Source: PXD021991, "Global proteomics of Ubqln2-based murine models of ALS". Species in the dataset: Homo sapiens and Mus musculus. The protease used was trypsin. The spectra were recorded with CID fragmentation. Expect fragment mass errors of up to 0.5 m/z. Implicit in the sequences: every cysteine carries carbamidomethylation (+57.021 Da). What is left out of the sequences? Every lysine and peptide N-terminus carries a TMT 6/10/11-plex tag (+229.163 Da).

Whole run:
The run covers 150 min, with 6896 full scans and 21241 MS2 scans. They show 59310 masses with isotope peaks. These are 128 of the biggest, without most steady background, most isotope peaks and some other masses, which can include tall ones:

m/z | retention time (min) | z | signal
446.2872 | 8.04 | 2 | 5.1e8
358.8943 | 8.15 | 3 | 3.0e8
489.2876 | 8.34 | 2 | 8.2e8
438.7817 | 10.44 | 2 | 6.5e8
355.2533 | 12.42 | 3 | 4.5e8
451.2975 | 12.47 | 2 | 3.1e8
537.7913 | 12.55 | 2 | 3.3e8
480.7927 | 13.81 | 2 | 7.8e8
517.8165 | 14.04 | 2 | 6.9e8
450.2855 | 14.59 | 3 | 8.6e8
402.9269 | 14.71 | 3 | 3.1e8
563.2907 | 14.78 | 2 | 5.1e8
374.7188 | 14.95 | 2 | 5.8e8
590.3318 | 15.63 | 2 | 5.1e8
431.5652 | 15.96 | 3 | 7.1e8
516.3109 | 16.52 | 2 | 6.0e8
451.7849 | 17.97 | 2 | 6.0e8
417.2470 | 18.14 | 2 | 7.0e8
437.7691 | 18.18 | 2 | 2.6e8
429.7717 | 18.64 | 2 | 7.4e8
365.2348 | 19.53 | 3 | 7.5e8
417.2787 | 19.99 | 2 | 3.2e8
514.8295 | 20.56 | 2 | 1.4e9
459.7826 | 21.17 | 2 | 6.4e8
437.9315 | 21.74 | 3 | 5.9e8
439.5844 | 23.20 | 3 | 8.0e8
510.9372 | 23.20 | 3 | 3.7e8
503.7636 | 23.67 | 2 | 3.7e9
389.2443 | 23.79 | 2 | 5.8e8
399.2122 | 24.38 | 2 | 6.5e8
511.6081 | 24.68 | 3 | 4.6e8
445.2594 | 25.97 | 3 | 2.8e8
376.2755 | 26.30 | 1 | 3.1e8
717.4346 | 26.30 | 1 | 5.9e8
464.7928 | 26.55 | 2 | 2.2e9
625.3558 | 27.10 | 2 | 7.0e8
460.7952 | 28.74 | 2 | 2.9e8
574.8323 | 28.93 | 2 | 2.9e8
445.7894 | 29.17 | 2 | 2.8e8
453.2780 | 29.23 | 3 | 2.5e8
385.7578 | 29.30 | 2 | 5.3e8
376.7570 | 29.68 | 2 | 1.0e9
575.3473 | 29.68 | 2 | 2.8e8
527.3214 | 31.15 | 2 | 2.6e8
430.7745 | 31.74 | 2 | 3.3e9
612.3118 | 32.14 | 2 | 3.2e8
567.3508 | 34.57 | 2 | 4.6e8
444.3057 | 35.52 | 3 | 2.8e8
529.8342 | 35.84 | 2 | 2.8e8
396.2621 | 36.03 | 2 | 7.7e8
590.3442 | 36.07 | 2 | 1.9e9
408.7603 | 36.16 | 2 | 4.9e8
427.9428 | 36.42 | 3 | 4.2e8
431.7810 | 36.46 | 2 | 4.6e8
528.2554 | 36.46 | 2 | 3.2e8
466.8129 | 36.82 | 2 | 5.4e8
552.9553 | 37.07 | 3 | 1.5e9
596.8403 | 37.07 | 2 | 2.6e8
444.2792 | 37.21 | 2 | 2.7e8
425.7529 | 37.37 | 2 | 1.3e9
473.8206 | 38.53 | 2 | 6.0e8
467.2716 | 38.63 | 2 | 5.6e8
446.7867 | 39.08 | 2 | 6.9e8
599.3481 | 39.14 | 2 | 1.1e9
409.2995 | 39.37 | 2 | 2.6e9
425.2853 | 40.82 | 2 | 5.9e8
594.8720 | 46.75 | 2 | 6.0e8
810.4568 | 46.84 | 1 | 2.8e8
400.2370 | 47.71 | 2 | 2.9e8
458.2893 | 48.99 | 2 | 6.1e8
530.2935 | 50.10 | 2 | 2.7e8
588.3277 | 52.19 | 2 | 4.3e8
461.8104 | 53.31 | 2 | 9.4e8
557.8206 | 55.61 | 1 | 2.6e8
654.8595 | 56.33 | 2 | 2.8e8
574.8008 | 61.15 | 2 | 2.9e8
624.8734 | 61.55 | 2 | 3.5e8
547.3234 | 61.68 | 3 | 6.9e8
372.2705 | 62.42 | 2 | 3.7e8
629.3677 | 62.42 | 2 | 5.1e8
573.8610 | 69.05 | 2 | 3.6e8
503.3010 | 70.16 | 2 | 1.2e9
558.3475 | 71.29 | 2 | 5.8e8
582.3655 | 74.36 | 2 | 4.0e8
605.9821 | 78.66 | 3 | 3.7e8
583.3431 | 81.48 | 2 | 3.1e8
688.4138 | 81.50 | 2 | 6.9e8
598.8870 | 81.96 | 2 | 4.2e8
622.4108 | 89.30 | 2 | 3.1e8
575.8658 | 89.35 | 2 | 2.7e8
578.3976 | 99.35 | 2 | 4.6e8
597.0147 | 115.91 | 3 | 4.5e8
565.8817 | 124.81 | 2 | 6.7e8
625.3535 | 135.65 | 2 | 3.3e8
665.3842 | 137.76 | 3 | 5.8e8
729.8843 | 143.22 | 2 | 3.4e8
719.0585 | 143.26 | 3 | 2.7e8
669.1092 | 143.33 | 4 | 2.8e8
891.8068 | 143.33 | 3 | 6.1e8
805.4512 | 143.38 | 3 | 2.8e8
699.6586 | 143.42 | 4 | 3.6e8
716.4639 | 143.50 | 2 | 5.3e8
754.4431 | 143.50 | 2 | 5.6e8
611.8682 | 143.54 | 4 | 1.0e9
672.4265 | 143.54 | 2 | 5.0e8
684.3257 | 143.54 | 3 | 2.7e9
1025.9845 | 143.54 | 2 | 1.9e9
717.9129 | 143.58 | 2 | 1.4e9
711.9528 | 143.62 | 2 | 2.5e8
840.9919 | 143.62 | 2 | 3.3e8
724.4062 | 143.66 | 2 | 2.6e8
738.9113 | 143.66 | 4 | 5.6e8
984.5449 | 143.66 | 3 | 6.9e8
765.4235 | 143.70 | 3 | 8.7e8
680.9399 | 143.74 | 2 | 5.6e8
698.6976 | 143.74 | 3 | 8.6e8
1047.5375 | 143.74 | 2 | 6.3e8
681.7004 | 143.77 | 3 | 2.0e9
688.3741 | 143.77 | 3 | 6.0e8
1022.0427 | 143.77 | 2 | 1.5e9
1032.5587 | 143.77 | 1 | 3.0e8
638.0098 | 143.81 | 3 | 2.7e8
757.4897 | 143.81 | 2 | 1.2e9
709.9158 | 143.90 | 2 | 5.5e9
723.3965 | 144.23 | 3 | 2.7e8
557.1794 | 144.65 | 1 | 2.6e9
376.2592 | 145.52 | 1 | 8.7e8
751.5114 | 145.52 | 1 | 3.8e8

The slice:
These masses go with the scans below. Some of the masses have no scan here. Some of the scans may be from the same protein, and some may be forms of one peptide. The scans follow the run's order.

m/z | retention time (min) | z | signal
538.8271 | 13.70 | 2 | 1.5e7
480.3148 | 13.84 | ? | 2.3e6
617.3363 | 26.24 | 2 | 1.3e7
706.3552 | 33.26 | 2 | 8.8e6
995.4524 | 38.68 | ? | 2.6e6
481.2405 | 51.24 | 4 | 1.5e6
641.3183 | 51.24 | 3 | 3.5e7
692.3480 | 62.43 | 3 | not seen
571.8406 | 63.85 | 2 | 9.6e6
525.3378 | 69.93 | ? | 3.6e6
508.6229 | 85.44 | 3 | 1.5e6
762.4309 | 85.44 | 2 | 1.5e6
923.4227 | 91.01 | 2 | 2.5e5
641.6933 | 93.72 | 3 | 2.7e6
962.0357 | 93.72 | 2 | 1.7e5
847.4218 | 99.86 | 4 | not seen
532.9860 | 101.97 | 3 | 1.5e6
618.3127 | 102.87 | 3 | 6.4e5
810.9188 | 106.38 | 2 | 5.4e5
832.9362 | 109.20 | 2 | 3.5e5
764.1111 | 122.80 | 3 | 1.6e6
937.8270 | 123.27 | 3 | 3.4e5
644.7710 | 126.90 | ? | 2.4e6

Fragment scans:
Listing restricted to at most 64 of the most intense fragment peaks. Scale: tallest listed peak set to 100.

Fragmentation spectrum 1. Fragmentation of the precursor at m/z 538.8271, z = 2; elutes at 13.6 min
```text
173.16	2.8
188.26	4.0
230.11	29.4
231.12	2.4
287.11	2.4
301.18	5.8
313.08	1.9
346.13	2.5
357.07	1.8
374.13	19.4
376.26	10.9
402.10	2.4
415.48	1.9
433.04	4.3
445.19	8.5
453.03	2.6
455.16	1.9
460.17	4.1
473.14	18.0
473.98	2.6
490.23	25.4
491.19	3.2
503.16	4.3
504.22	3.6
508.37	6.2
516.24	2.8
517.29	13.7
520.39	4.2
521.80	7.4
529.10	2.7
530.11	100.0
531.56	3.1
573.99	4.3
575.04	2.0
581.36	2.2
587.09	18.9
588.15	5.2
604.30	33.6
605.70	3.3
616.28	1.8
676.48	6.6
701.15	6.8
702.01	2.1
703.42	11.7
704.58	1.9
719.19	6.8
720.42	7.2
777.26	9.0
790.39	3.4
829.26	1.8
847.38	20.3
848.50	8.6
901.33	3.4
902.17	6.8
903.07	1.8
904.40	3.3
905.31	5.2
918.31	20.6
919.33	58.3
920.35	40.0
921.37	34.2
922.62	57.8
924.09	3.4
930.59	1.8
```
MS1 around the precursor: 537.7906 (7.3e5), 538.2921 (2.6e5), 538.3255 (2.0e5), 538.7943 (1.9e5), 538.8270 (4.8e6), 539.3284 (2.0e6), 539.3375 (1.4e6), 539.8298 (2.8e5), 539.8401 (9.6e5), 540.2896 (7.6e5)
Best candidate: GSVNGGK, confident
Assignments:
```text
173.16	2.8 = ?
188.26	4.0 = ?
230.11	29.4 = ?
231.12	2.4 = ?
287.11	2.4 = b1
301.18	5.8 = ?
313.08	1.9 = ?
346.13	2.5 = a2
357.07	1.8 = ?
374.13	19.4 = b2
376.26	10.9 = y1
402.10	2.4 = ?
415.48	1.9 = ?
433.04	4.3 = y2
445.19	8.5 = a3
453.03	2.6 = ?
455.16	1.9 = b3-H2O
460.17	4.1 = ?
473.14	18.0 = b3
473.98	2.6 = b3 iso1
490.23	25.4 = y3
491.19	3.2 = y3 iso1
503.16	4.3 = ?
504.22	3.6 = ?
508.37	6.2 = ?
516.24	2.8 = ?
517.29	13.7 = ?
520.39	4.2 = ?
521.80	7.4 = ?
529.10	2.7 = ?
530.11	100.0 = parent-H2O 2+
531.56	3.1 = ?
573.99	4.3 = ?
575.04	2.0 = ?
581.36	2.2 = ?
587.09	18.9 = b4
588.15	5.2 = b4 iso1
604.30	33.6 = y4
605.70	3.3 = ?
616.28	1.8 = ?
676.48	6.6 = ?
701.15	6.8 = b6
702.01	2.1 = b6 iso1
703.42	11.7 = y5
704.58	1.9 = y5 iso1
719.19	6.8 = ?
720.42	7.2 = ?
777.26	9.0 = ?
790.39	3.4 = y6
829.26	1.8 = ?
847.38	20.3 = ?
848.50	8.6 = ?
901.33	3.4 = ?
902.17	6.8 = ?
903.07	1.8 = ?
904.40	3.3 = ?
905.31	5.2 = ?
918.31	20.6 = ?
919.33	58.3 = ?
920.35	40.0 = ?
921.37	34.2 = ?
922.62	57.8 = ?
924.09	3.4 = ?
930.59	1.8 = ?
```

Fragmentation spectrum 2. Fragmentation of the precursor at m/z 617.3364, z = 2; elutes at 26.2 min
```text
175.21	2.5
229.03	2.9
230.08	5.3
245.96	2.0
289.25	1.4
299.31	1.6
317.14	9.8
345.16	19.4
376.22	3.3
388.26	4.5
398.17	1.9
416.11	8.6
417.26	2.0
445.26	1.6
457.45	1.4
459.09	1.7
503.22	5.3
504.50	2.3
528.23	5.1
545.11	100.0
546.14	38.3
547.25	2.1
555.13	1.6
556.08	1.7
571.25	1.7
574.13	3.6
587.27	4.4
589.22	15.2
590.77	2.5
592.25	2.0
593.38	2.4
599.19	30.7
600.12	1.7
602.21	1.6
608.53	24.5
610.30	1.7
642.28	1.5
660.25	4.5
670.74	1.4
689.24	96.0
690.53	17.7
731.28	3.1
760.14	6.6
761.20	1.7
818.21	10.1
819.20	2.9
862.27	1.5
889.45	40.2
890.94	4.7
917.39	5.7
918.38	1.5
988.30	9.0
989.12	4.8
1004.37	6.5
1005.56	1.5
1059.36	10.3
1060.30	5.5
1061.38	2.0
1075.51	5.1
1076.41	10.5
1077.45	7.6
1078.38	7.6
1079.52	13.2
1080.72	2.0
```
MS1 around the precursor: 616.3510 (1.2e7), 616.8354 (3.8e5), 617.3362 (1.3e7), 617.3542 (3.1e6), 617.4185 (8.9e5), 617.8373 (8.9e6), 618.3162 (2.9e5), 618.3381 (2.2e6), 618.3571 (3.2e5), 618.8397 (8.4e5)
Best candidate: SVSADAEVAR, confident
Assignments:
```text
175.21	2.5 = y1
229.03	2.9 = y2-NH3
230.08	5.3 = ?
245.96	2.0 = ?
289.25	1.4 = ?
299.31	1.6 = ?
317.14	9.8 = b1
345.16	19.4 = y3
376.22	3.3 = ?
388.26	4.5 = a2
398.17	1.9 = ?
416.11	8.6 = b2
417.26	2.0 = b2 iso1
445.26	1.6 = ?
457.45	1.4 = ?
459.09	1.7 = ?
503.22	5.3 = b3
504.50	2.3 = ?
528.23	5.1 = y5-NH3
545.11	100.0 = y5
546.14	38.3 = y5 iso1
547.25	2.1 = ?
555.13	1.6 = ?
556.08	1.7 = ?
571.25	1.7 = ?
574.13	3.6 = b4
587.27	4.4 = ?
589.22	15.2 = ?
590.77	2.5 = ?
592.25	2.0 = ?
593.38	2.4 = ?
599.19	30.7 = ?
600.12	1.7 = ?
602.21	1.6 = ?
608.53	24.5 = parent-H2O 2+
610.30	1.7 = ?
642.28	1.5 = ?
660.25	4.5 = y6
670.74	1.4 = ?
689.24	96.0 = b5
690.53	17.7 = ?
731.28	3.1 = y7
760.14	6.6 = b6
761.20	1.7 = b6 iso1
818.21	10.1 = y8
819.20	2.9 = y8 iso1
862.27	1.5 = ?
889.45	40.2 = b7
890.94	4.7 = ?
917.39	5.7 = y9
918.38	1.5 = y9 iso1
988.30	9.0 = b8
989.12	4.8 = b8 iso1
1004.37	6.5 = ?
1005.56	1.5 = ?
1059.36	10.3 = b9
1060.30	5.5 = b9 iso1
1061.38	2.0 = ?
1075.51	5.1 = ?
1076.41	10.5 = ?
1077.45	7.6 = ?
1078.38	7.6 = ?
1079.52	13.2 = ?
1080.72	2.0 = ?
```

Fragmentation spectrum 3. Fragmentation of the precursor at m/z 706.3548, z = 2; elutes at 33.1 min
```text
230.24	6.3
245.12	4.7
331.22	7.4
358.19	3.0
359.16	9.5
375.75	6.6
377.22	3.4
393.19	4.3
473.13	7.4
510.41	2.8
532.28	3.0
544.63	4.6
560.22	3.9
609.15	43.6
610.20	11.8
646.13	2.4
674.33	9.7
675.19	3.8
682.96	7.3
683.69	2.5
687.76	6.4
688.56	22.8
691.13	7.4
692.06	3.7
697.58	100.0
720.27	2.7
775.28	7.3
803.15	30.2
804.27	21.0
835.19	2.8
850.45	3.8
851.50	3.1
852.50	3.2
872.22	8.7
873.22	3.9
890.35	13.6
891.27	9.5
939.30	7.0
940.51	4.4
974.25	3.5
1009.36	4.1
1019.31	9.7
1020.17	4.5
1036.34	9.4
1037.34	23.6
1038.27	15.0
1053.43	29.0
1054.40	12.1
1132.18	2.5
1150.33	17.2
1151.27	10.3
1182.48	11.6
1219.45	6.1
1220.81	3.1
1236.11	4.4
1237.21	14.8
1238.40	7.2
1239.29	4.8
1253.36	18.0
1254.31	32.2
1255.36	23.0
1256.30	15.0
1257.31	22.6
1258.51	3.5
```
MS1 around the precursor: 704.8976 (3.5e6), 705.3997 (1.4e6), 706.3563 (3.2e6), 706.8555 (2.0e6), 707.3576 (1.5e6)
Best candidate: ENSNESFISR, confident
Assignments:
```text
230.24	6.3 = ?
245.12	4.7 = y2-NH3
331.22	7.4 = a1
358.19	3.0 = y3-NH3
359.16	9.5 = b1
375.75	6.6 = ?
377.22	3.4 = ?
393.19	4.3 = ?
473.13	7.4 = b2
510.41	2.8 = ?
532.28	3.0 = a3
544.63	4.6 = ?
560.22	3.9 = b3
609.15	43.6 = y5
610.20	11.8 = y5 iso1
646.13	2.4 = a4
674.33	9.7 = b4
675.19	3.8 = b4 iso1
682.96	7.3 = ?
683.69	2.5 = ?
687.76	6.4 = ?
688.56	22.8 = ?
691.13	7.4 = ?
692.06	3.7 = ?
697.58	100.0 = parent-H2O 2+
720.27	2.7 = y6-H2O
775.28	7.3 = a5
803.15	30.2 = b5
804.27	21.0 = ?
835.19	2.8 = y7-NH3
850.45	3.8 = ?
851.50	3.1 = ?
852.50	3.2 = y7
872.22	8.7 = b6-H2O
873.22	3.9 = ?
890.35	13.6 = b6
891.27	9.5 = b6 iso1
939.30	7.0 = y8
940.51	4.4 = ?
974.25	3.5 = ?
1009.36	4.1 = a7
1019.31	9.7 = b7-H2O
1020.17	4.5 = b7-H2O iso1
1036.34	9.4 = y9-NH3
1037.34	23.6 = b7
1038.27	15.0 = b7 iso1
1053.43	29.0 = y9
1054.40	12.1 = y9 iso1
1132.18	2.5 = ?
1150.33	17.2 = b8
1151.27	10.3 = b8 iso1
1182.48	11.6 = ?
1219.45	6.1 = b9-H2O
1220.81	3.1 = ?
1236.11	4.4 = ?
1237.21	14.8 = ?
1238.40	7.2 = ?
1239.29	4.8 = ?
1253.36	18.0 = ?
1254.31	32.2 = ?
1255.36	23.0 = ?
1256.30	15.0 = ?
1257.31	22.6 = ?
1258.51	3.5 = ?
```

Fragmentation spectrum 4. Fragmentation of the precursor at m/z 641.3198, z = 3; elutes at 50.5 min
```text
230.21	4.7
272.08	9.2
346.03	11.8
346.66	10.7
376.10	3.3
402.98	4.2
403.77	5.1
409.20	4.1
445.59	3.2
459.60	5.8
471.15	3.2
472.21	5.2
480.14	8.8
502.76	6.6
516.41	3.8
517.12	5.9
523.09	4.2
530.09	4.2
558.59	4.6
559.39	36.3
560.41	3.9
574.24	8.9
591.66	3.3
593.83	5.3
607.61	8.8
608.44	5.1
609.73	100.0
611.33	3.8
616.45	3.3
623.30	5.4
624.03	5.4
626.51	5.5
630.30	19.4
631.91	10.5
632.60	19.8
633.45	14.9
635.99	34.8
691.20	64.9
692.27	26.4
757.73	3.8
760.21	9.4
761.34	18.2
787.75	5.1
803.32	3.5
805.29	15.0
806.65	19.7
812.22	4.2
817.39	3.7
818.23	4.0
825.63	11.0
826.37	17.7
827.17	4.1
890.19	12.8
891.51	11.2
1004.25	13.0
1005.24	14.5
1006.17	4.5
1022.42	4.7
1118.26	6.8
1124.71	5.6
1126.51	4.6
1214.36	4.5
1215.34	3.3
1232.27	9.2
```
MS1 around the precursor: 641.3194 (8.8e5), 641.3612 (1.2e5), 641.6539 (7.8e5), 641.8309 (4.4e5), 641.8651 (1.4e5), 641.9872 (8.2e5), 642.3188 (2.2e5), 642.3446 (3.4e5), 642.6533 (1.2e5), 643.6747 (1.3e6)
Best candidate: ELCEENLNPNAHPR, confident
Assignments:
```text
230.21	4.7 = ?
272.08	9.2 = y2
346.03	11.8 = y6 2+
346.66	10.7 = ?
376.10	3.3 = ?
402.98	4.2 = ?
403.77	5.1 = ?
409.20	4.1 = y3
445.59	3.2 = ?
459.60	5.8 = y8 2+
471.15	3.2 = ?
472.21	5.2 = b2
480.14	8.8 = y4
502.76	6.6 = ?
516.41	3.8 = ?
517.12	5.9 = ?
523.09	4.2 = ?
530.09	4.2 = ?
558.59	4.6 = ?
559.39	36.3 = b7 2+
560.41	3.9 = ?
574.24	8.9 = ?
591.66	3.3 = ?
593.83	5.3 = ?
607.61	8.8 = ?
608.44	5.1 = ?
609.73	100.0 = ?
611.33	3.8 = ?
616.45	3.3 = ?
623.30	5.4 = ?
624.03	5.4 = ?
626.51	5.5 = ?
630.30	19.4 = ?
631.91	10.5 = ?
632.60	19.8 = ?
633.45	14.9 = ?
635.99	34.8 = ?
691.20	64.9 = y6
692.27	26.4 = y6 iso1
757.73	3.8 = ?
760.21	9.4 = ?
761.34	18.2 = b4
787.75	5.1 = ?
803.32	3.5 = ?
805.29	15.0 = y7
806.65	19.7 = ?
812.22	4.2 = ?
817.39	3.7 = ?
818.23	4.0 = ?
825.63	11.0 = ?
826.37	17.7 = b12 2+
827.17	4.1 = ?
890.19	12.8 = b5
891.51	11.2 = ?
1004.25	13.0 = b6
1005.24	14.5 = ?
1006.17	4.5 = ?
1022.42	4.7 = ?
1118.26	6.8 = ?
1124.71	5.6 = ?
1126.51	4.6 = ?
1214.36	4.5 = ?
1215.34	3.3 = ?
1232.27	9.2 = ?
```

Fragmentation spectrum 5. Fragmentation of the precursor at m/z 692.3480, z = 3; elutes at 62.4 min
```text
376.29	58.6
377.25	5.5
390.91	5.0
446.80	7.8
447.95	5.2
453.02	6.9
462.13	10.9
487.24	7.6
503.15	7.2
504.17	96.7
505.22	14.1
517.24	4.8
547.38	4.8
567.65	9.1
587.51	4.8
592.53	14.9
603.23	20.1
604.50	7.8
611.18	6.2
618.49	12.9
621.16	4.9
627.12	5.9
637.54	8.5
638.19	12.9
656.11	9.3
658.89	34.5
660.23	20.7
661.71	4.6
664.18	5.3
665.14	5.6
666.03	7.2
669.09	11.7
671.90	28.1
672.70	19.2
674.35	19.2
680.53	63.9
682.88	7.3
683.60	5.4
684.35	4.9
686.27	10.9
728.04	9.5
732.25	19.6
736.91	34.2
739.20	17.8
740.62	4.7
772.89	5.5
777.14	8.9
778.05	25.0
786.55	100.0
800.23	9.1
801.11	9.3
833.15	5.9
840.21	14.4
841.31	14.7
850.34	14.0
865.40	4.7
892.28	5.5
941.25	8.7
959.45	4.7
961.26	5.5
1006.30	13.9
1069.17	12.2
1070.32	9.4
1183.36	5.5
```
Best candidate: MSYGATTQNCEVQK, confident
Assignments:
```text
376.29	58.6 = y1
377.25	5.5 = y1 iso1
390.91	5.0 = ?
446.80	7.8 = ?
447.95	5.2 = ?
453.02	6.9 = ?
462.13	10.9 = b7-H2O 2+
487.24	7.6 = y2-NH3
503.15	7.2 = ?
504.17	96.7 = y2
505.22	14.1 = y2 iso1
517.24	4.8 = ?
547.38	4.8 = ?
567.65	9.1 = y7 2+
587.51	4.8 = ?
592.53	14.9 = b9 2+
603.23	20.1 = y3
604.50	7.8 = ?
611.18	6.2 = b3
618.49	12.9 = y8 2+
621.16	4.9 = ?
627.12	5.9 = ?
637.54	8.5 = ?
638.19	12.9 = ?
656.11	9.3 = ?
658.89	34.5 = ?
660.23	20.7 = ?
661.71	4.6 = ?
664.18	5.3 = ?
665.14	5.6 = ?
666.03	7.2 = ?
669.09	11.7 = y9 2+
671.90	28.1 = ?
672.70	19.2 = ?
674.35	19.2 = ?
680.53	63.9 = ?
682.88	7.3 = ?
683.60	5.4 = ?
684.35	4.9 = ?
686.27	10.9 = parent-H2O 3+
728.04	9.5 = ?
732.25	19.6 = y4
736.91	34.2 = b11 2+
739.20	17.8 = b5
740.62	4.7 = ?
772.89	5.5 = ?
777.14	8.9 = b12-H2O 2+
778.05	25.0 = ?
786.55	100.0 = b12 2+
800.23	9.1 = ?
801.11	9.3 = ?
833.15	5.9 = ?
840.21	14.4 = b6
841.31	14.7 = b13-H2O 2+
850.34	14.0 = b13 2+
865.40	4.7 = ?
892.28	5.5 = y5
941.25	8.7 = b7
959.45	4.7 = ?
961.26	5.5 = ?
1006.30	13.9 = y6
1069.17	12.2 = ?
1070.32	9.4 = ?
1183.36	5.5 = b9
```

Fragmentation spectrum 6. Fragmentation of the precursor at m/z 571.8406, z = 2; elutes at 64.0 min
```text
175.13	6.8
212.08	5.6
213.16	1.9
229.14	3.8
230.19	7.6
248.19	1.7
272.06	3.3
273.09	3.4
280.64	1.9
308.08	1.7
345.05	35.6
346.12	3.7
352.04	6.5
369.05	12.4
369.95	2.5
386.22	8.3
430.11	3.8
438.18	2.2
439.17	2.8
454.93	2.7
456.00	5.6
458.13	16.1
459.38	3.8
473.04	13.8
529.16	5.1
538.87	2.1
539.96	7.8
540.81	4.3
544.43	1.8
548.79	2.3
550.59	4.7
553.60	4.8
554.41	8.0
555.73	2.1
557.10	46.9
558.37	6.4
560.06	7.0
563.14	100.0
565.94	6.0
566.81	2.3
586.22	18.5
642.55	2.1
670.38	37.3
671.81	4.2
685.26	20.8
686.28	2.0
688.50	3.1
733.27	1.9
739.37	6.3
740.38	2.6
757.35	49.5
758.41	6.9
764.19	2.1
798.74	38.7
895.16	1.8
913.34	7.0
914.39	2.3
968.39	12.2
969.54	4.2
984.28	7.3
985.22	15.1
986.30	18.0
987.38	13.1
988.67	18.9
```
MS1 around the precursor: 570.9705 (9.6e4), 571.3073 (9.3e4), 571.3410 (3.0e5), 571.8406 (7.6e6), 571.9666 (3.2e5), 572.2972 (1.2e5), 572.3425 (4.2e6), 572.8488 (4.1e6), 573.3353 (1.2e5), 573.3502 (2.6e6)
Best candidate: DLVLSPNR, confident
Assignments:
```text
175.13	6.8 = y1
212.08	5.6 = ?
213.16	1.9 = ?
229.14	3.8 = ?
230.19	7.6 = ?
248.19	1.7 = ?
272.06	3.3 = y2-NH3
273.09	3.4 = ?
280.64	1.9 = ?
308.08	1.7 = ?
345.05	35.6 = b1
346.12	3.7 = ?
352.04	6.5 = ?
369.05	12.4 = y3-NH3
369.95	2.5 = y3-NH3 iso1
386.22	8.3 = y3
430.11	3.8 = a2
438.18	2.2 = ?
439.17	2.8 = ?
454.93	2.7 = ?
456.00	5.6 = ?
458.13	16.1 = b2
459.38	3.8 = ?
473.04	13.8 = y4
529.16	5.1 = a3
538.87	2.1 = ?
539.96	7.8 = ?
540.81	4.3 = ?
544.43	1.8 = ?
548.79	2.3 = ?
550.59	4.7 = ?
553.60	4.8 = ?
554.41	8.0 = ?
555.73	2.1 = ?
557.10	46.9 = b3
558.37	6.4 = ?
560.06	7.0 = ?
563.14	100.0 = parent-H2O 2+
565.94	6.0 = ?
566.81	2.3 = ?
586.22	18.5 = y5
642.55	2.1 = ?
670.38	37.3 = b4
671.81	4.2 = ?
685.26	20.8 = y6
686.28	2.0 = y6 iso1
688.50	3.1 = ?
733.27	1.9 = ?
739.37	6.3 = b5-H2O
740.38	2.6 = b5-H2O iso1
757.35	49.5 = b5
758.41	6.9 = b5 iso1
764.19	2.1 = ?
798.74	38.7 = y7
895.16	1.8 = ?
913.34	7.0 = ?
914.39	2.3 = ?
968.39	12.2 = b7
969.54	4.2 = b7 iso1
984.28	7.3 = ?
985.22	15.1 = ?
986.30	18.0 = ?
987.38	13.1 = ?
988.67	18.9 = ?
```

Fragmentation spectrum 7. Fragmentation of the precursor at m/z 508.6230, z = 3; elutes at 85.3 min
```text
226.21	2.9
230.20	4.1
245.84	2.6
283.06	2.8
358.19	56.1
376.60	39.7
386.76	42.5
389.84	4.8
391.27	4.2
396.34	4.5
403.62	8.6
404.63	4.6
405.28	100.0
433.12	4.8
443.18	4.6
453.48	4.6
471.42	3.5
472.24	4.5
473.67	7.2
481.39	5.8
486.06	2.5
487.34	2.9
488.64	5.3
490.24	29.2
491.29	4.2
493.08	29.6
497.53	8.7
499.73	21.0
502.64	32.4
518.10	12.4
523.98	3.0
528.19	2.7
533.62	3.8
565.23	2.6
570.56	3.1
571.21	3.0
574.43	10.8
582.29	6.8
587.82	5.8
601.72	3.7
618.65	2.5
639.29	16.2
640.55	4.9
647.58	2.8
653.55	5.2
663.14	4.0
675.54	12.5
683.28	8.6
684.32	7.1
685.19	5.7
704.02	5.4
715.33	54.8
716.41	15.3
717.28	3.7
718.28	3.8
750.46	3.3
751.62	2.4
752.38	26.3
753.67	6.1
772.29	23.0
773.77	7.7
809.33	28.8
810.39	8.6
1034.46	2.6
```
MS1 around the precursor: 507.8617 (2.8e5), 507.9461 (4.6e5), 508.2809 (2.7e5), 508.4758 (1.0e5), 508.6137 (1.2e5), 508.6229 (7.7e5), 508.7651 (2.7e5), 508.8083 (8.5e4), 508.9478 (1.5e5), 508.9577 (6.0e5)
Best candidate: SPPAGLGPQPAFR, confident
Assignments:
```text
226.21	2.9 = ?
230.20	4.1 = ?
245.84	2.6 = ?
283.06	2.8 = ?
358.19	56.1 = y6 2+
376.60	39.7 = b6 2+
386.76	42.5 = y7 2+
389.84	4.8 = ?
391.27	4.2 = ?
396.34	4.5 = ?
403.62	8.6 = ?
404.63	4.6 = ?
405.28	100.0 = b7 2+
433.12	4.8 = ?
443.18	4.6 = y8 2+
453.48	4.6 = ?
471.42	3.5 = ?
472.24	4.5 = ?
473.67	7.2 = ?
481.39	5.8 = ?
486.06	2.5 = ?
487.34	2.9 = ?
488.64	5.3 = ?
490.24	29.2 = y4
491.29	4.2 = y4 iso1
493.08	29.6 = ?
497.53	8.7 = ?
499.73	21.0 = ?
502.64	32.4 = parent-H2O 3+
518.10	12.4 = b9 2+
523.98	3.0 = ?
528.19	2.7 = ?
533.62	3.8 = ?
565.23	2.6 = ?
570.56	3.1 = ?
571.21	3.0 = ?
574.43	10.8 = ?
582.29	6.8 = b4
587.82	5.8 = ?
601.72	3.7 = ?
618.65	2.5 = ?
639.29	16.2 = b5
640.55	4.9 = ?
647.58	2.8 = ?
653.55	5.2 = ?
663.14	4.0 = ?
675.54	12.5 = b12 2+
683.28	8.6 = ?
684.32	7.1 = ?
685.19	5.7 = ?
704.02	5.4 = ?
715.33	54.8 = y6
716.41	15.3 = y6 iso1
717.28	3.7 = ?
718.28	3.8 = ?
750.46	3.3 = ?
751.62	2.4 = ?
752.38	26.3 = b6
753.67	6.1 = ?
772.29	23.0 = y7
773.77	7.7 = ?
809.33	28.8 = b7
810.39	8.6 = b7 iso1
1034.46	2.6 = b9
```

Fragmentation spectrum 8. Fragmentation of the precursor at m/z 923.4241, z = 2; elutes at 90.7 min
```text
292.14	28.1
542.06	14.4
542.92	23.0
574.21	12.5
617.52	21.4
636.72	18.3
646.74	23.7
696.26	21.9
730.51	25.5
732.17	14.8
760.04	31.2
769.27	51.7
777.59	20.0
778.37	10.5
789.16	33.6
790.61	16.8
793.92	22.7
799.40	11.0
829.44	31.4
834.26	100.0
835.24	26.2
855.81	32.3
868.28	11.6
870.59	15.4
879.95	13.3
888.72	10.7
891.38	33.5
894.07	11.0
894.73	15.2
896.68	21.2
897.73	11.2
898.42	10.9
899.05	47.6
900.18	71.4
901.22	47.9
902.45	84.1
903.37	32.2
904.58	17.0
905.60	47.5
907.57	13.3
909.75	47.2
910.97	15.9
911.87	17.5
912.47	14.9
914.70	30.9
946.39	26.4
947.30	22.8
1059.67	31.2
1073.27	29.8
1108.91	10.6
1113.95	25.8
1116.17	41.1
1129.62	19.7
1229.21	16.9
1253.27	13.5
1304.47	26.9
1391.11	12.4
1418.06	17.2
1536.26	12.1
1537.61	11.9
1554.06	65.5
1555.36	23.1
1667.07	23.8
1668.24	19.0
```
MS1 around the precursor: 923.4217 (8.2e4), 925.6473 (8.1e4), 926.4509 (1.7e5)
Best candidate: SSNVLSEDQDSYLC, likely
Assignments:
```text
292.14	28.1 = y2
542.06	14.4 = y4
542.92	23.0 = ?
574.21	12.5 = ?
617.52	21.4 = ?
636.72	18.3 = ?
646.74	23.7 = ?
696.26	21.9 = ?
730.51	25.5 = b5
732.17	14.8 = ?
760.04	31.2 = ?
769.27	51.7 = ?
777.59	20.0 = ?
778.37	10.5 = ?
789.16	33.6 = ?
790.61	16.8 = ?
793.92	22.7 = ?
799.40	11.0 = b6-H2O
829.44	31.4 = ?
834.26	100.0 = ?
835.24	26.2 = ?
855.81	32.3 = ?
868.28	11.6 = ?
870.59	15.4 = ?
879.95	13.3 = ?
888.72	10.7 = ?
891.38	33.5 = ?
894.07	11.0 = ?
894.73	15.2 = ?
896.68	21.2 = ?
897.73	11.2 = ?
898.42	10.9 = ?
899.05	47.6 = ?
900.18	71.4 = y7
901.22	47.9 = y7 iso1
902.45	84.1 = ?
903.37	32.2 = ?
904.58	17.0 = ?
905.60	47.5 = ?
907.57	13.3 = ?
909.75	47.2 = ?
910.97	15.9 = ?
911.87	17.5 = ?
912.47	14.9 = ?
914.70	30.9 = parent-H2O 2+
946.39	26.4 = b7
947.30	22.8 = ?
1059.67	31.2 = ?
1073.27	29.8 = ?
1108.91	10.6 = ?
1113.95	25.8 = ?
1116.17	41.1 = y9
1129.62	19.7 = ?
1229.21	16.9 = y10
1253.27	13.5 = ?
1304.47	26.9 = b10
1391.11	12.4 = ?
1418.06	17.2 = ?
1536.26	12.1 = ?
1537.61	11.9 = b12-NH3
1554.06	65.5 = ?
1555.36	23.1 = ?
1667.07	23.8 = ?
1668.24	19.0 = ?
```

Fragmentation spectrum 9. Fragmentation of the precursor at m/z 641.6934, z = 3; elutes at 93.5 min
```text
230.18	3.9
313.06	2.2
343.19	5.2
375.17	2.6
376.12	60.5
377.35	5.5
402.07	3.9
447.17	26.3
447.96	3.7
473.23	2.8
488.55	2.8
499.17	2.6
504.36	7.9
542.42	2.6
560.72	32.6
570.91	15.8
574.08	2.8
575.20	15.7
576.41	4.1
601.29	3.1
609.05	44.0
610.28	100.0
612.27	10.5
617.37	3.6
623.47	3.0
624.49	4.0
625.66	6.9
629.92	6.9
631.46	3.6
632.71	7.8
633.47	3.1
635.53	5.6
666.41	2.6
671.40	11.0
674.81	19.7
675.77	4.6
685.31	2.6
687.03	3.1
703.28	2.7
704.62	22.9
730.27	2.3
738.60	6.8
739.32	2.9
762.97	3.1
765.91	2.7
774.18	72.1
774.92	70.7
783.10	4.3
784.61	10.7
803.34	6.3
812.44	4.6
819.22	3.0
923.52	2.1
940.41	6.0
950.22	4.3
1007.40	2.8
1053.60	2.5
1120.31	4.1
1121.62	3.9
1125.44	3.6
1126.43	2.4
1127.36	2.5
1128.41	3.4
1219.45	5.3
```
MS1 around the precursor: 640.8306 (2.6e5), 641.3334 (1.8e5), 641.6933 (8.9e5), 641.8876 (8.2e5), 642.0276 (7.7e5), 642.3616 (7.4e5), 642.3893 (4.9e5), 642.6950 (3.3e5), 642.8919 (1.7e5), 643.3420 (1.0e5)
Best candidate: TAASGTTMGLVEQAK, confident
Assignments:
```text
230.18	3.9 = ?
313.06	2.2 = ?
343.19	5.2 = ?
375.17	2.6 = ?
376.12	60.5 = y1
377.35	5.5 = ?
402.07	3.9 = ?
447.17	26.3 = y2
447.96	3.7 = ?
473.23	2.8 = b3
488.55	2.8 = ?
499.17	2.6 = ?
504.36	7.9 = ?
542.42	2.6 = ?
560.72	32.6 = b10 2+
570.91	15.8 = ?
574.08	2.8 = ?
575.20	15.7 = y3
576.41	4.1 = ?
601.29	3.1 = ?
609.05	44.0 = ?
610.28	100.0 = b11 2+
612.27	10.5 = ?
617.37	3.6 = b5
623.47	3.0 = ?
624.49	4.0 = ?
625.66	6.9 = ?
629.92	6.9 = ?
631.46	3.6 = ?
632.71	7.8 = ?
633.47	3.1 = ?
635.53	5.6 = ?
666.41	2.6 = ?
671.40	11.0 = ?
674.81	19.7 = b12 2+
675.77	4.6 = ?
685.31	2.6 = ?
687.03	3.1 = ?
703.28	2.7 = ?
704.62	22.9 = ?
730.27	2.3 = ?
738.60	6.8 = ?
739.32	2.9 = ?
762.97	3.1 = ?
765.91	2.7 = ?
774.18	72.1 = b14 2+
774.92	70.7 = ?
783.10	4.3 = ?
784.61	10.7 = ?
803.34	6.3 = y5
812.44	4.6 = ?
819.22	3.0 = b7
923.52	2.1 = ?
940.41	6.0 = ?
950.22	4.3 = ?
1007.40	2.8 = b9
1053.60	2.5 = ?
1120.31	4.1 = ?
1121.62	3.9 = ?
1125.44	3.6 = ?
1126.43	2.4 = ?
1127.36	2.5 = ?
1128.41	3.4 = ?
1219.45	5.3 = b11
```

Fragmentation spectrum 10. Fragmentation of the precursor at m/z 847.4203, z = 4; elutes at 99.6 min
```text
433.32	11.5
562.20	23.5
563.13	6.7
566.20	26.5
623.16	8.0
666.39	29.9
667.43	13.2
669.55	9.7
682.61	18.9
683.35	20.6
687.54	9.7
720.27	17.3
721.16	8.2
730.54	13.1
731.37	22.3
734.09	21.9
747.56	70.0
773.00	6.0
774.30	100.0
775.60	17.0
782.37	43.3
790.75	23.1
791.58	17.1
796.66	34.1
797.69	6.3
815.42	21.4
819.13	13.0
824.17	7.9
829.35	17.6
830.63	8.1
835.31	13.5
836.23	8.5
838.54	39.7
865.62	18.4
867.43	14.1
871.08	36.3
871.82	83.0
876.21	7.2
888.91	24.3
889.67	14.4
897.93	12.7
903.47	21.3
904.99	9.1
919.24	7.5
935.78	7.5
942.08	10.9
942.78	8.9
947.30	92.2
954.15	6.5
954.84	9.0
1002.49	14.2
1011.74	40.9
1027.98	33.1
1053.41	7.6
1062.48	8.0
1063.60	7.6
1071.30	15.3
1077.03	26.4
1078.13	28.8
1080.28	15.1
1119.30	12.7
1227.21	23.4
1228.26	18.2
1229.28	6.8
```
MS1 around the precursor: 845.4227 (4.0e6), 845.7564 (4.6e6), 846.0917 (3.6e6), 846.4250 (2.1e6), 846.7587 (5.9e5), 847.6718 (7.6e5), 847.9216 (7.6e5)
Best candidate: EESYESSGEHESLTMESLKPDEGK as its M+1 isotope, confident
Assignments:
```text
433.32	11.5 = y2
562.20	23.5 = y3
563.13	6.7 = y3 iso1
566.20	26.5 = y6 2+
623.16	8.0 = ?
666.39	29.9 = y8 2+
667.43	13.2 = ?
669.55	9.7 = ?
682.61	18.9 = b10 2+
683.35	20.6 = ?
687.54	9.7 = ?
720.27	17.3 = b4-H2O or y15 3+
721.16	8.2 = ?
730.54	13.1 = ?
731.37	22.3 = ?
734.09	21.9 = ?
747.56	70.0 = b11 2+
773.00	6.0 = ?
774.30	100.0 = y5
775.60	17.0 = ?
782.37	43.3 = ?
790.75	23.1 = b12 2+
791.58	17.1 = ?
796.66	34.1 = y10 2+
797.69	6.3 = ?
815.42	21.4 = ?
819.13	13.0 = ?
824.17	7.9 = ?
829.35	17.6 = ?
830.63	8.1 = ?
835.31	13.5 = ?
836.23	8.5 = ?
838.54	39.7 = b13-H2O 2+
865.62	18.4 = ?
867.43	14.1 = b5
871.08	36.3 = ?
871.82	83.0 = ?
876.21	7.2 = ?
888.91	24.3 = b14-H2O 2+
889.67	14.4 = ?
897.93	12.7 = b14 2+
903.47	21.3 = y12 2+
904.99	9.1 = ?
919.24	7.5 = ?
935.78	7.5 = ?
942.08	10.9 = ?
942.78	8.9 = ?
947.30	92.2 = y13 2+
954.15	6.5 = ?
954.84	9.0 = ?
1002.49	14.2 = ?
1011.74	40.9 = y14 2+
1027.98	33.1 = b16 2+
1053.41	7.6 = ?
1062.48	8.0 = b17-H2O 2+
1063.60	7.6 = ?
1071.30	15.3 = b17 2+ or y15-H2O 2+
1077.03	26.4 = ?
1078.13	28.8 = ?
1080.28	15.1 = y15 2+ or b8-H2O
1119.30	12.7 = ?
1227.21	23.4 = ?
1228.26	18.2 = ?
1229.28	6.8 = ?
```

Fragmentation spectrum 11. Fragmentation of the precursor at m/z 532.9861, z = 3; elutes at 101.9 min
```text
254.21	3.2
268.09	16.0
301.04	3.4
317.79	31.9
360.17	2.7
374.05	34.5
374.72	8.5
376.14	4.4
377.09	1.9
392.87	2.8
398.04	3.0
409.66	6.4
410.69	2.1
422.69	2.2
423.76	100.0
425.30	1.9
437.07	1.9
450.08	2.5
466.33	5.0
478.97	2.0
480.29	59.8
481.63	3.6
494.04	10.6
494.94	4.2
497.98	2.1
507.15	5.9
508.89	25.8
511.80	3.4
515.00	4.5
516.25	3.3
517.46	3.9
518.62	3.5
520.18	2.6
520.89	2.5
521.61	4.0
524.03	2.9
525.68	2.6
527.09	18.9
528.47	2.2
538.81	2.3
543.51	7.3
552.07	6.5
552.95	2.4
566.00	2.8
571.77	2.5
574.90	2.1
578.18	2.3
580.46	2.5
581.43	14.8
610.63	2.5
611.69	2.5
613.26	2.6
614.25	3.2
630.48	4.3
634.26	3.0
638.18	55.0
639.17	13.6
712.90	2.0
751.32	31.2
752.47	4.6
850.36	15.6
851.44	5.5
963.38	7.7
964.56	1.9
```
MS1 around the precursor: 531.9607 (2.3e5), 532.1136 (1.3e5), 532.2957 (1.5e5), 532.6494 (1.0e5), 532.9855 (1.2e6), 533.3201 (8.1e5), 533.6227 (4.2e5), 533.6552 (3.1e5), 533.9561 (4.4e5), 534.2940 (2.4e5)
Best candidate: APHVLVLGSGVYR, confident
Assignments:
```text
254.21	3.2 = ?
268.09	16.0 = b3 2+
301.04	3.4 = b1
317.79	31.9 = b4 2+
360.17	2.7 = ?
374.05	34.5 = b5 2+
374.72	8.5 = ?
376.14	4.4 = y7 2+
377.09	1.9 = ?
392.87	2.8 = ?
398.04	3.0 = b2
409.66	6.4 = ?
410.69	2.1 = ?
422.69	2.2 = ?
423.76	100.0 = b6 2+
425.30	1.9 = ?
437.07	1.9 = y3
450.08	2.5 = ?
466.33	5.0 = ?
478.97	2.0 = ?
480.29	59.8 = b7 2+
481.63	3.6 = ?
494.04	10.6 = y4
494.94	4.2 = y4 iso1
497.98	2.1 = ?
507.15	5.9 = ?
508.89	25.8 = b8 2+
511.80	3.4 = ?
515.00	4.5 = ?
516.25	3.3 = ?
517.46	3.9 = ?
518.62	3.5 = ?
520.18	2.6 = ?
520.89	2.5 = ?
521.61	4.0 = ?
524.03	2.9 = ?
525.68	2.6 = ?
527.09	18.9 = parent-H2O 3+
528.47	2.2 = ?
538.81	2.3 = ?
543.51	7.3 = ?
552.07	6.5 = ?
552.95	2.4 = ?
566.00	2.8 = ?
571.77	2.5 = ?
574.90	2.1 = ?
578.18	2.3 = ?
580.46	2.5 = ?
581.43	14.8 = ?
610.63	2.5 = ?
611.69	2.5 = ?
613.26	2.6 = ?
614.25	3.2 = ?
630.48	4.3 = ?
634.26	3.0 = b4
638.18	55.0 = y6
639.17	13.6 = y6 iso1
712.90	2.0 = ?
751.32	31.2 = y7
752.47	4.6 = y7 iso1
850.36	15.6 = y8
851.44	5.5 = y8 iso1
963.38	7.7 = y9
964.56	1.9 = y9 iso1
```

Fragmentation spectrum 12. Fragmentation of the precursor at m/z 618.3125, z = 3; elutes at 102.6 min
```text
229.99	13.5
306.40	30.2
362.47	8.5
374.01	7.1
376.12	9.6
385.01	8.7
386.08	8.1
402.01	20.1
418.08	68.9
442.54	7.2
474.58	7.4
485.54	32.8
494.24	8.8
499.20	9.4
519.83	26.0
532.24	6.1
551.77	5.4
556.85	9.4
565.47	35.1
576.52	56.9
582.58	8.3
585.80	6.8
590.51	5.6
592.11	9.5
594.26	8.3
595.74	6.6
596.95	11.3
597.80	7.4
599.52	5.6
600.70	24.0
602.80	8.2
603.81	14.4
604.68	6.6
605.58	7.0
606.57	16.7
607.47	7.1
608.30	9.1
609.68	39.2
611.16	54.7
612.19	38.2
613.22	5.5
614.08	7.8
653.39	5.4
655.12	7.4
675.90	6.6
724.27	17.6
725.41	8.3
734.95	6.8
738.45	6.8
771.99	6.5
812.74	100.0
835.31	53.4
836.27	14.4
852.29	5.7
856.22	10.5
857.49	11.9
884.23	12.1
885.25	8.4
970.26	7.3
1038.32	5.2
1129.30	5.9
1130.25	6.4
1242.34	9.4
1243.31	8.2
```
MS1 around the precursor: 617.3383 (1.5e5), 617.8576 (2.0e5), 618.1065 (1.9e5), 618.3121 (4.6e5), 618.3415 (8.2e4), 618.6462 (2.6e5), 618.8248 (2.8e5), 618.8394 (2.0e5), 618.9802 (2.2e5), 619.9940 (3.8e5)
Best candidate: DAYYNLCLPQRPN, confident
Assignments:
```text
229.99	13.5 = y2
306.40	30.2 = ?
362.47	8.5 = y6 2+
374.01	7.1 = ?
376.12	9.6 = ?
385.01	8.7 = ?
386.08	8.1 = y3
402.01	20.1 = ?
418.08	68.9 = ?
442.54	7.2 = y7 2+
474.58	7.4 = ?
485.54	32.8 = b6 2+
494.24	8.8 = ?
499.20	9.4 = y8 2+
519.83	26.0 = ?
532.24	6.1 = ?
551.77	5.4 = ?
556.85	9.4 = ?
565.47	35.1 = b7 2+
576.52	56.9 = ?
582.58	8.3 = ?
585.80	6.8 = ?
590.51	5.6 = ?
592.11	9.5 = ?
594.26	8.3 = y5-NH3
595.74	6.6 = ?
596.95	11.3 = ?
597.80	7.4 = ?
599.52	5.6 = ?
600.70	24.0 = ?
602.80	8.2 = ?
603.81	14.4 = ?
604.68	6.6 = ?
605.58	7.0 = ?
606.57	16.7 = ?
607.47	7.1 = ?
608.30	9.1 = ?
609.68	39.2 = ?
611.16	54.7 = y5
612.19	38.2 = ?
613.22	5.5 = ?
614.08	7.8 = ?
653.39	5.4 = ?
655.12	7.4 = ?
675.90	6.6 = ?
724.27	17.6 = y6
725.41	8.3 = y6 iso1
734.95	6.8 = ?
738.45	6.8 = ?
771.99	6.5 = ?
812.74	100.0 = b11 2+
835.31	53.4 = ?
836.27	14.4 = ?
852.29	5.7 = ?
856.22	10.5 = b5
857.49	11.9 = ?
884.23	12.1 = y7
885.25	8.4 = y7 iso1
970.26	7.3 = ?
1038.32	5.2 = ?
1129.30	5.9 = b7
1130.25	6.4 = ?
1242.34	9.4 = b8
1243.31	8.2 = b8 iso1
```

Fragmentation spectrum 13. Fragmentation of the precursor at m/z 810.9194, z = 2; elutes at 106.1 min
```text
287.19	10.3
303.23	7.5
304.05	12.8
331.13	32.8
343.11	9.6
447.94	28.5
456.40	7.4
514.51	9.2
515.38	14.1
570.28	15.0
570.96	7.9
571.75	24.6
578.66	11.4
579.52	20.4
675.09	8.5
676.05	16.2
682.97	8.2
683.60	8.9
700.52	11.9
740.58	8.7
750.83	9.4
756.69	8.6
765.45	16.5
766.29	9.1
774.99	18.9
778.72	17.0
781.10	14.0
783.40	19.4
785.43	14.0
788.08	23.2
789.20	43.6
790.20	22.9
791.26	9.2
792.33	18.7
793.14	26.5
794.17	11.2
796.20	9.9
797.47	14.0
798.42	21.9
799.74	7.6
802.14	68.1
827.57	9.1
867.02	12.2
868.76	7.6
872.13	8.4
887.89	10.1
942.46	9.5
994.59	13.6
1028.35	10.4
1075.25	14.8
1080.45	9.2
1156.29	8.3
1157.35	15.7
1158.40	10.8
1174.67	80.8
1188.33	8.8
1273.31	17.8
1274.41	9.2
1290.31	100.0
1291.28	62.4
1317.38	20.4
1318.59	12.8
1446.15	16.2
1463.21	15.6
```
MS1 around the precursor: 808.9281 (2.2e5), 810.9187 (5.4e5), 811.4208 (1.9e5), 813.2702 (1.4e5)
Best candidate: TPLCTLCLEER, probable
Assignments:
```text
287.19	10.3 = ?
303.23	7.5 = a1
304.05	12.8 = y2
331.13	32.8 = b1
343.11	9.6 = ?
447.94	28.5 = ?
456.40	7.4 = ?
514.51	9.2 = ?
515.38	14.1 = ?
570.28	15.0 = ?
570.96	7.9 = ?
571.75	24.6 = ?
578.66	11.4 = ?
579.52	20.4 = ?
675.09	8.5 = ?
676.05	16.2 = ?
682.97	8.2 = ?
683.60	8.9 = ?
700.52	11.9 = ?
740.58	8.7 = ?
750.83	9.4 = ?
756.69	8.6 = ?
765.45	16.5 = ?
766.29	9.1 = ?
774.99	18.9 = ?
778.72	17.0 = ?
781.10	14.0 = ?
783.40	19.4 = ?
785.43	14.0 = ?
788.08	23.2 = ?
789.20	43.6 = ?
790.20	22.9 = ?
791.26	9.2 = ?
792.33	18.7 = ?
793.14	26.5 = ?
794.17	11.2 = ?
796.20	9.9 = ?
797.47	14.0 = ?
798.42	21.9 = ?
799.74	7.6 = ?
802.14	68.1 = ?
827.57	9.1 = ?
867.02	12.2 = ?
868.76	7.6 = ?
872.13	8.4 = ?
887.89	10.1 = ?
942.46	9.5 = ?
994.59	13.6 = ?
1028.35	10.4 = ?
1075.25	14.8 = b7
1080.45	9.2 = y8
1156.29	8.3 = ?
1157.35	15.7 = ?
1158.40	10.8 = ?
1174.67	80.8 = ?
1188.33	8.8 = b8
1273.31	17.8 = y10-NH3
1274.41	9.2 = y10-NH3 iso1
1290.31	100.0 = y10
1291.28	62.4 = y10 iso1
1317.38	20.4 = b9
1318.59	12.8 = ?
1446.15	16.2 = ?
1463.21	15.6 = ?
```

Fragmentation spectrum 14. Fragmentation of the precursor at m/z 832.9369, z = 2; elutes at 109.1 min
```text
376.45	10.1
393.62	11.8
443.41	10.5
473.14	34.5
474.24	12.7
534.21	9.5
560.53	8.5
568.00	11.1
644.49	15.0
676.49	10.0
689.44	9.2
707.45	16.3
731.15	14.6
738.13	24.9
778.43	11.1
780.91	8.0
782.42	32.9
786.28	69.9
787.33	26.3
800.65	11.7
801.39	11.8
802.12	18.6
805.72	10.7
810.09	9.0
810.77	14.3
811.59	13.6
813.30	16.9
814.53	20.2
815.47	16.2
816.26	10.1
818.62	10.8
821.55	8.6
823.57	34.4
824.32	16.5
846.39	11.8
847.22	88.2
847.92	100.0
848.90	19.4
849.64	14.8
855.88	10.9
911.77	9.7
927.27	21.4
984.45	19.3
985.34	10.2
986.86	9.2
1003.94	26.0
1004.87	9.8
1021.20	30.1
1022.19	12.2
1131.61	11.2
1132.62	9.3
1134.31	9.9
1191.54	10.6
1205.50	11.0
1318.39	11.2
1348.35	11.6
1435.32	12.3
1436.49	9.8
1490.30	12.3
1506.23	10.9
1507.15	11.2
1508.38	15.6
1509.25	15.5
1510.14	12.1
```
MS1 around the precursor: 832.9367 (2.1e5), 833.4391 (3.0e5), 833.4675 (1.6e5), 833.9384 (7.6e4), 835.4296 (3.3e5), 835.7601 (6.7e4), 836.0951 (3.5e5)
Best candidate: SGCFGPGELALATR, confident
Assignments:
```text
376.45	10.1 = ?
393.62	11.8 = ?
443.41	10.5 = ?
473.14	34.5 = ?
474.24	12.7 = ?
534.21	9.5 = b3
560.53	8.5 = ?
568.00	11.1 = ?
644.49	15.0 = ?
676.49	10.0 = ?
689.44	9.2 = ?
707.45	16.3 = ?
731.15	14.6 = ?
738.13	24.9 = b5
778.43	11.1 = ?
780.91	8.0 = ?
782.42	32.9 = ?
786.28	69.9 = ?
787.33	26.3 = ?
800.65	11.7 = ?
801.39	11.8 = ?
802.12	18.6 = ?
805.72	10.7 = ?
810.09	9.0 = ?
810.77	14.3 = ?
811.59	13.6 = ?
813.30	16.9 = y8-NH3
814.53	20.2 = ?
815.47	16.2 = ?
816.26	10.1 = ?
818.62	10.8 = ?
821.55	8.6 = ?
823.57	34.4 = parent-H2O 2+
824.32	16.5 = ?
846.39	11.8 = ?
847.22	88.2 = ?
847.92	100.0 = ?
848.90	19.4 = ?
849.64	14.8 = ?
855.88	10.9 = ?
911.77	9.7 = ?
927.27	21.4 = y9
984.45	19.3 = y10
985.34	10.2 = y10 iso1
986.86	9.2 = ?
1003.94	26.0 = ?
1004.87	9.8 = ?
1021.20	30.1 = b8
1022.19	12.2 = b8 iso1
1131.61	11.2 = y11
1132.62	9.3 = y11 iso1
1134.31	9.9 = b9
1191.54	10.6 = ?
1205.50	11.0 = b10
1318.39	11.2 = b11
1348.35	11.6 = y13
1435.32	12.3 = ?
1436.49	9.8 = ?
1490.30	12.3 = ?
1506.23	10.9 = ?
1507.15	11.2 = ?
1508.38	15.6 = ?
1509.25	15.5 = ?
1510.14	12.1 = ?
```

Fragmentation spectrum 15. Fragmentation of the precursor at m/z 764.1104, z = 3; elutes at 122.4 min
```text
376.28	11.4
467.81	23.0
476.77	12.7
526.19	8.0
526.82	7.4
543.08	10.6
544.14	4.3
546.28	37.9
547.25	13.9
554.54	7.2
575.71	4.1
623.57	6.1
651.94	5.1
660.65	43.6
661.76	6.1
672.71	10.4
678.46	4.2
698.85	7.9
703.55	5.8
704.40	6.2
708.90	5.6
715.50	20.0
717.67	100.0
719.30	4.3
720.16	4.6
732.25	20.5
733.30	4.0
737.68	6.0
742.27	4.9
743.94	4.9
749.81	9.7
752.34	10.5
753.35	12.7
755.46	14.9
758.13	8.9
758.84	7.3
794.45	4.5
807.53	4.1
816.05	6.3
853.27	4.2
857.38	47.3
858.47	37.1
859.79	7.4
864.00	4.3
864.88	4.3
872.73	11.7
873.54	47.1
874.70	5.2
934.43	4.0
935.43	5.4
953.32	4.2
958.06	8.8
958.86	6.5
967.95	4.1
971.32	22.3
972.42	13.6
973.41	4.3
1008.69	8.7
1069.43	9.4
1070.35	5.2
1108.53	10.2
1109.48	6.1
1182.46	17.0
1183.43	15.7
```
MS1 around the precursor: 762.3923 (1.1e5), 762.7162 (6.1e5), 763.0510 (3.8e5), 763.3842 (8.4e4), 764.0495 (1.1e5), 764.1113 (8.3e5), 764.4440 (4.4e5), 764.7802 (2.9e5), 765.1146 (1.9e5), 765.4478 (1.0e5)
Best candidate: ALEPQTTVIHNPVDGIK, confident
Assignments:
```text
376.28	11.4 = y1
467.81	23.0 = ?
476.77	12.7 = ?
526.19	8.0 = b8-H2O 2+ or b3-NH3
526.82	7.4 = ?
543.08	10.6 = b3
544.14	4.3 = b3 iso1
546.28	37.9 = y3
547.25	13.9 = y3 iso1
554.54	7.2 = ?
575.71	4.1 = ?
623.57	6.1 = ?
651.94	5.1 = ?
660.65	43.6 = y10 2+ or b10 2+
661.76	6.1 = ?
672.71	10.4 = ?
678.46	4.2 = ?
698.85	7.9 = ?
703.55	5.8 = ?
704.40	6.2 = ?
708.90	5.6 = ?
715.50	20.0 = ?
717.67	100.0 = b11 2+
719.30	4.3 = ?
720.16	4.6 = ?
732.25	20.5 = ?
733.30	4.0 = ?
737.68	6.0 = ?
742.27	4.9 = y5-H2O
743.94	4.9 = ?
749.81	9.7 = ?
752.34	10.5 = ?
753.35	12.7 = ?
755.46	14.9 = ?
758.13	8.9 = parent-H2O 3+
758.84	7.3 = ?
794.45	4.5 = ?
807.53	4.1 = ?
816.05	6.3 = ?
853.27	4.2 = ?
857.38	47.3 = y6
858.47	37.1 = ?
859.79	7.4 = ?
864.00	4.3 = ?
864.88	4.3 = ?
872.73	11.7 = b14 2+
873.54	47.1 = ?
874.70	5.2 = ?
934.43	4.0 = ?
935.43	5.4 = ?
953.32	4.2 = ?
958.06	8.8 = b16 2+
958.86	6.5 = ?
967.95	4.1 = ?
971.32	22.3 = y7
972.42	13.6 = y7 iso1
973.41	4.3 = ?
1008.69	8.7 = ?
1069.43	9.4 = b8
1070.35	5.2 = b8 iso1
1108.53	10.2 = y8
1109.48	6.1 = y8 iso1
1182.46	17.0 = b9
1183.43	15.7 = b9 iso1
```

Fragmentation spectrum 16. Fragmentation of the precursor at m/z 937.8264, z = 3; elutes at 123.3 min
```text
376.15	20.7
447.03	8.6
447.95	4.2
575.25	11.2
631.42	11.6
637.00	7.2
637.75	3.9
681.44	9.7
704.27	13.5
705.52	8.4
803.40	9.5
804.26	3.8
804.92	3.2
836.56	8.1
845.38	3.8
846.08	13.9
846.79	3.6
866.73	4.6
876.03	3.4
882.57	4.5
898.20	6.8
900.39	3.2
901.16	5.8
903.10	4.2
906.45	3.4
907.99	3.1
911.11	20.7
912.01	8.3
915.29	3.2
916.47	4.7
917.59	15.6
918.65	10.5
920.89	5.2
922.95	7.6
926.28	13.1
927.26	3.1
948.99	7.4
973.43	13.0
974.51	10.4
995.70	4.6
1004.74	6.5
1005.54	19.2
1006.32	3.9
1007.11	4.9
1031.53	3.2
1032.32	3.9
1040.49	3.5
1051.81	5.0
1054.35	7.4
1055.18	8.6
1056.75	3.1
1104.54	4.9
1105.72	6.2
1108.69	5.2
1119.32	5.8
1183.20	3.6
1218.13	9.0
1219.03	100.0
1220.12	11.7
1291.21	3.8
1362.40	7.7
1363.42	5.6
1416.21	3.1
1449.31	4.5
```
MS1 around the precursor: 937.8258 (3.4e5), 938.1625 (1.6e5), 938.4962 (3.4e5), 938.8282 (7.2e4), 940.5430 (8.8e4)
Compared with scan 9, the neutral mass is about 888.40 Da heavier. Recurring here: that scan's y1, y3 and y5.
Best candidate: QTTAPATMSTAASGTTMGLVEQAK, confident
Assignments:
```text
376.15	20.7 = y1
447.03	8.6 = ?
447.95	4.2 = ?
575.25	11.2 = y3
631.42	11.6 = ?
637.00	7.2 = ?
637.75	3.9 = ?
681.44	9.7 = b12 2+
704.27	13.5 = y4
705.52	8.4 = ?
803.40	9.5 = y5
804.26	3.8 = y5 iso1
804.92	3.2 = ?
836.56	8.1 = ?
845.38	3.8 = b16-H2O 2+
846.08	13.9 = ?
846.79	3.6 = ?
866.73	4.6 = ?
876.03	3.4 = ?
882.57	4.5 = ?
898.20	6.8 = ?
900.39	3.2 = b7
901.16	5.8 = ?
903.10	4.2 = ?
906.45	3.4 = ?
907.99	3.1 = ?
911.11	20.7 = b17-H2O 2+
912.01	8.3 = ?
915.29	3.2 = ?
916.47	4.7 = y6
917.59	15.6 = ?
918.65	10.5 = ?
920.89	5.2 = ?
922.95	7.6 = ?
926.28	13.1 = ?
927.26	3.1 = ?
948.99	7.4 = ?
973.43	13.0 = y7
974.51	10.4 = ?
995.70	4.6 = ?
1004.74	6.5 = ?
1005.54	19.2 = ?
1006.32	3.9 = ?
1007.11	4.9 = y18 2+
1031.53	3.2 = b8
1032.32	3.9 = ?
1040.49	3.5 = ?
1051.81	5.0 = ?
1054.35	7.4 = ?
1055.18	8.6 = ?
1056.75	3.1 = ?
1104.54	4.9 = y8
1105.72	6.2 = ?
1108.69	5.2 = ?
1119.32	5.8 = ?
1183.20	3.6 = b22 2+
1218.13	9.0 = ?
1219.03	100.0 = b23 2+
1220.12	11.7 = ?
1291.21	3.8 = ?
1362.40	7.7 = ?
1363.42	5.6 = ?
1416.21	3.1 = ?
1449.31	4.5 = ?
```

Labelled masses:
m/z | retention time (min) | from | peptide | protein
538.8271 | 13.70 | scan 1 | GSVNGGK | Dlgap1
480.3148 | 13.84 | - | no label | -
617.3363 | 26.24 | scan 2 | SVSADAEVAR | Map2
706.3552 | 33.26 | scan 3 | ENSNESFISR | Ankfy1
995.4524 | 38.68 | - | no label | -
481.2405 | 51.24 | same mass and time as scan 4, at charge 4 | ELCEENLNPNAHPR | Dlgap1
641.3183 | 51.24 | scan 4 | ELCEENLNPNAHPR | Dlgap1
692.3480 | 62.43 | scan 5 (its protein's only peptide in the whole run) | MSYGATTQNCEVQK | Slc17a8 (rests on one peptide)
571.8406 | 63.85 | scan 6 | DLVLSPNR | Plxna1
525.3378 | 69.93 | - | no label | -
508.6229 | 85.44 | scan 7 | SPPAGLGPQPAFR | Plxna1
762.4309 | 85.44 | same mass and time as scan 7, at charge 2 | SPPAGLGPQPAFR | Plxna1
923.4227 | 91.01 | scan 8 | SSNVLSEDQDSYLC (uncertain) | Atp6v1c1, if the peptide is right
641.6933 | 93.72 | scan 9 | TAASGTTMGLVEQAK | Camk2b
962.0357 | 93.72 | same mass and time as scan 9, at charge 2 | TAASGTTMGLVEQAK | Camk2b
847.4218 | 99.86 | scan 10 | EESYESSGEHESLTMESLKPDEGK as its M+1 isotope | Map2
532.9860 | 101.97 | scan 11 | APHVLVLGSGVYR | Cad
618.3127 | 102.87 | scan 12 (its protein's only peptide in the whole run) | DAYYNLCLPQRPN | Ufsp2 (rests on one peptide)
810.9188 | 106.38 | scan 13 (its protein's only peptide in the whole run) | TPLCTLCLEER | Pex10 (rests on one peptide)
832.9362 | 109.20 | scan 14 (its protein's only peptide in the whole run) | SGCFGPGELALATR | Tnfaip8l2 (rests on one peptide)
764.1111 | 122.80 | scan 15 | ALEPQTTVIHNPVDGIK | Camk2b
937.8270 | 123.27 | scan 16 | QTTAPATMSTAASGTTMGLVEQAK | Camk2b
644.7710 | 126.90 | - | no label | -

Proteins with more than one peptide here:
- Scans 1 and 4: 2 peptides of Disks large-associated protein 1 (Dlgap1, Q9D415). These scans cover residues 161-167 and 866-879 of its 992 residues.
- Scans 2 and 10: 2 peptides of Microtubule-associated protein 2 (Map2, P20357). These scans cover residues 823-832 and 1134-1157 of its 1828 residues.
- Scans 6 and 7: 2 peptides of Plexin-A1 (Plxna1, P70206). These scans cover residues 28-40 and 487-494 of its 1894 residues.
- Scans 9, 15 and 16: 3 peptides of Calcium/calmodulin-dependent protein kinase type II subunit beta (Camk2b, P28652). These scans cover residues 319-342 and 376-392 of its 542 residues.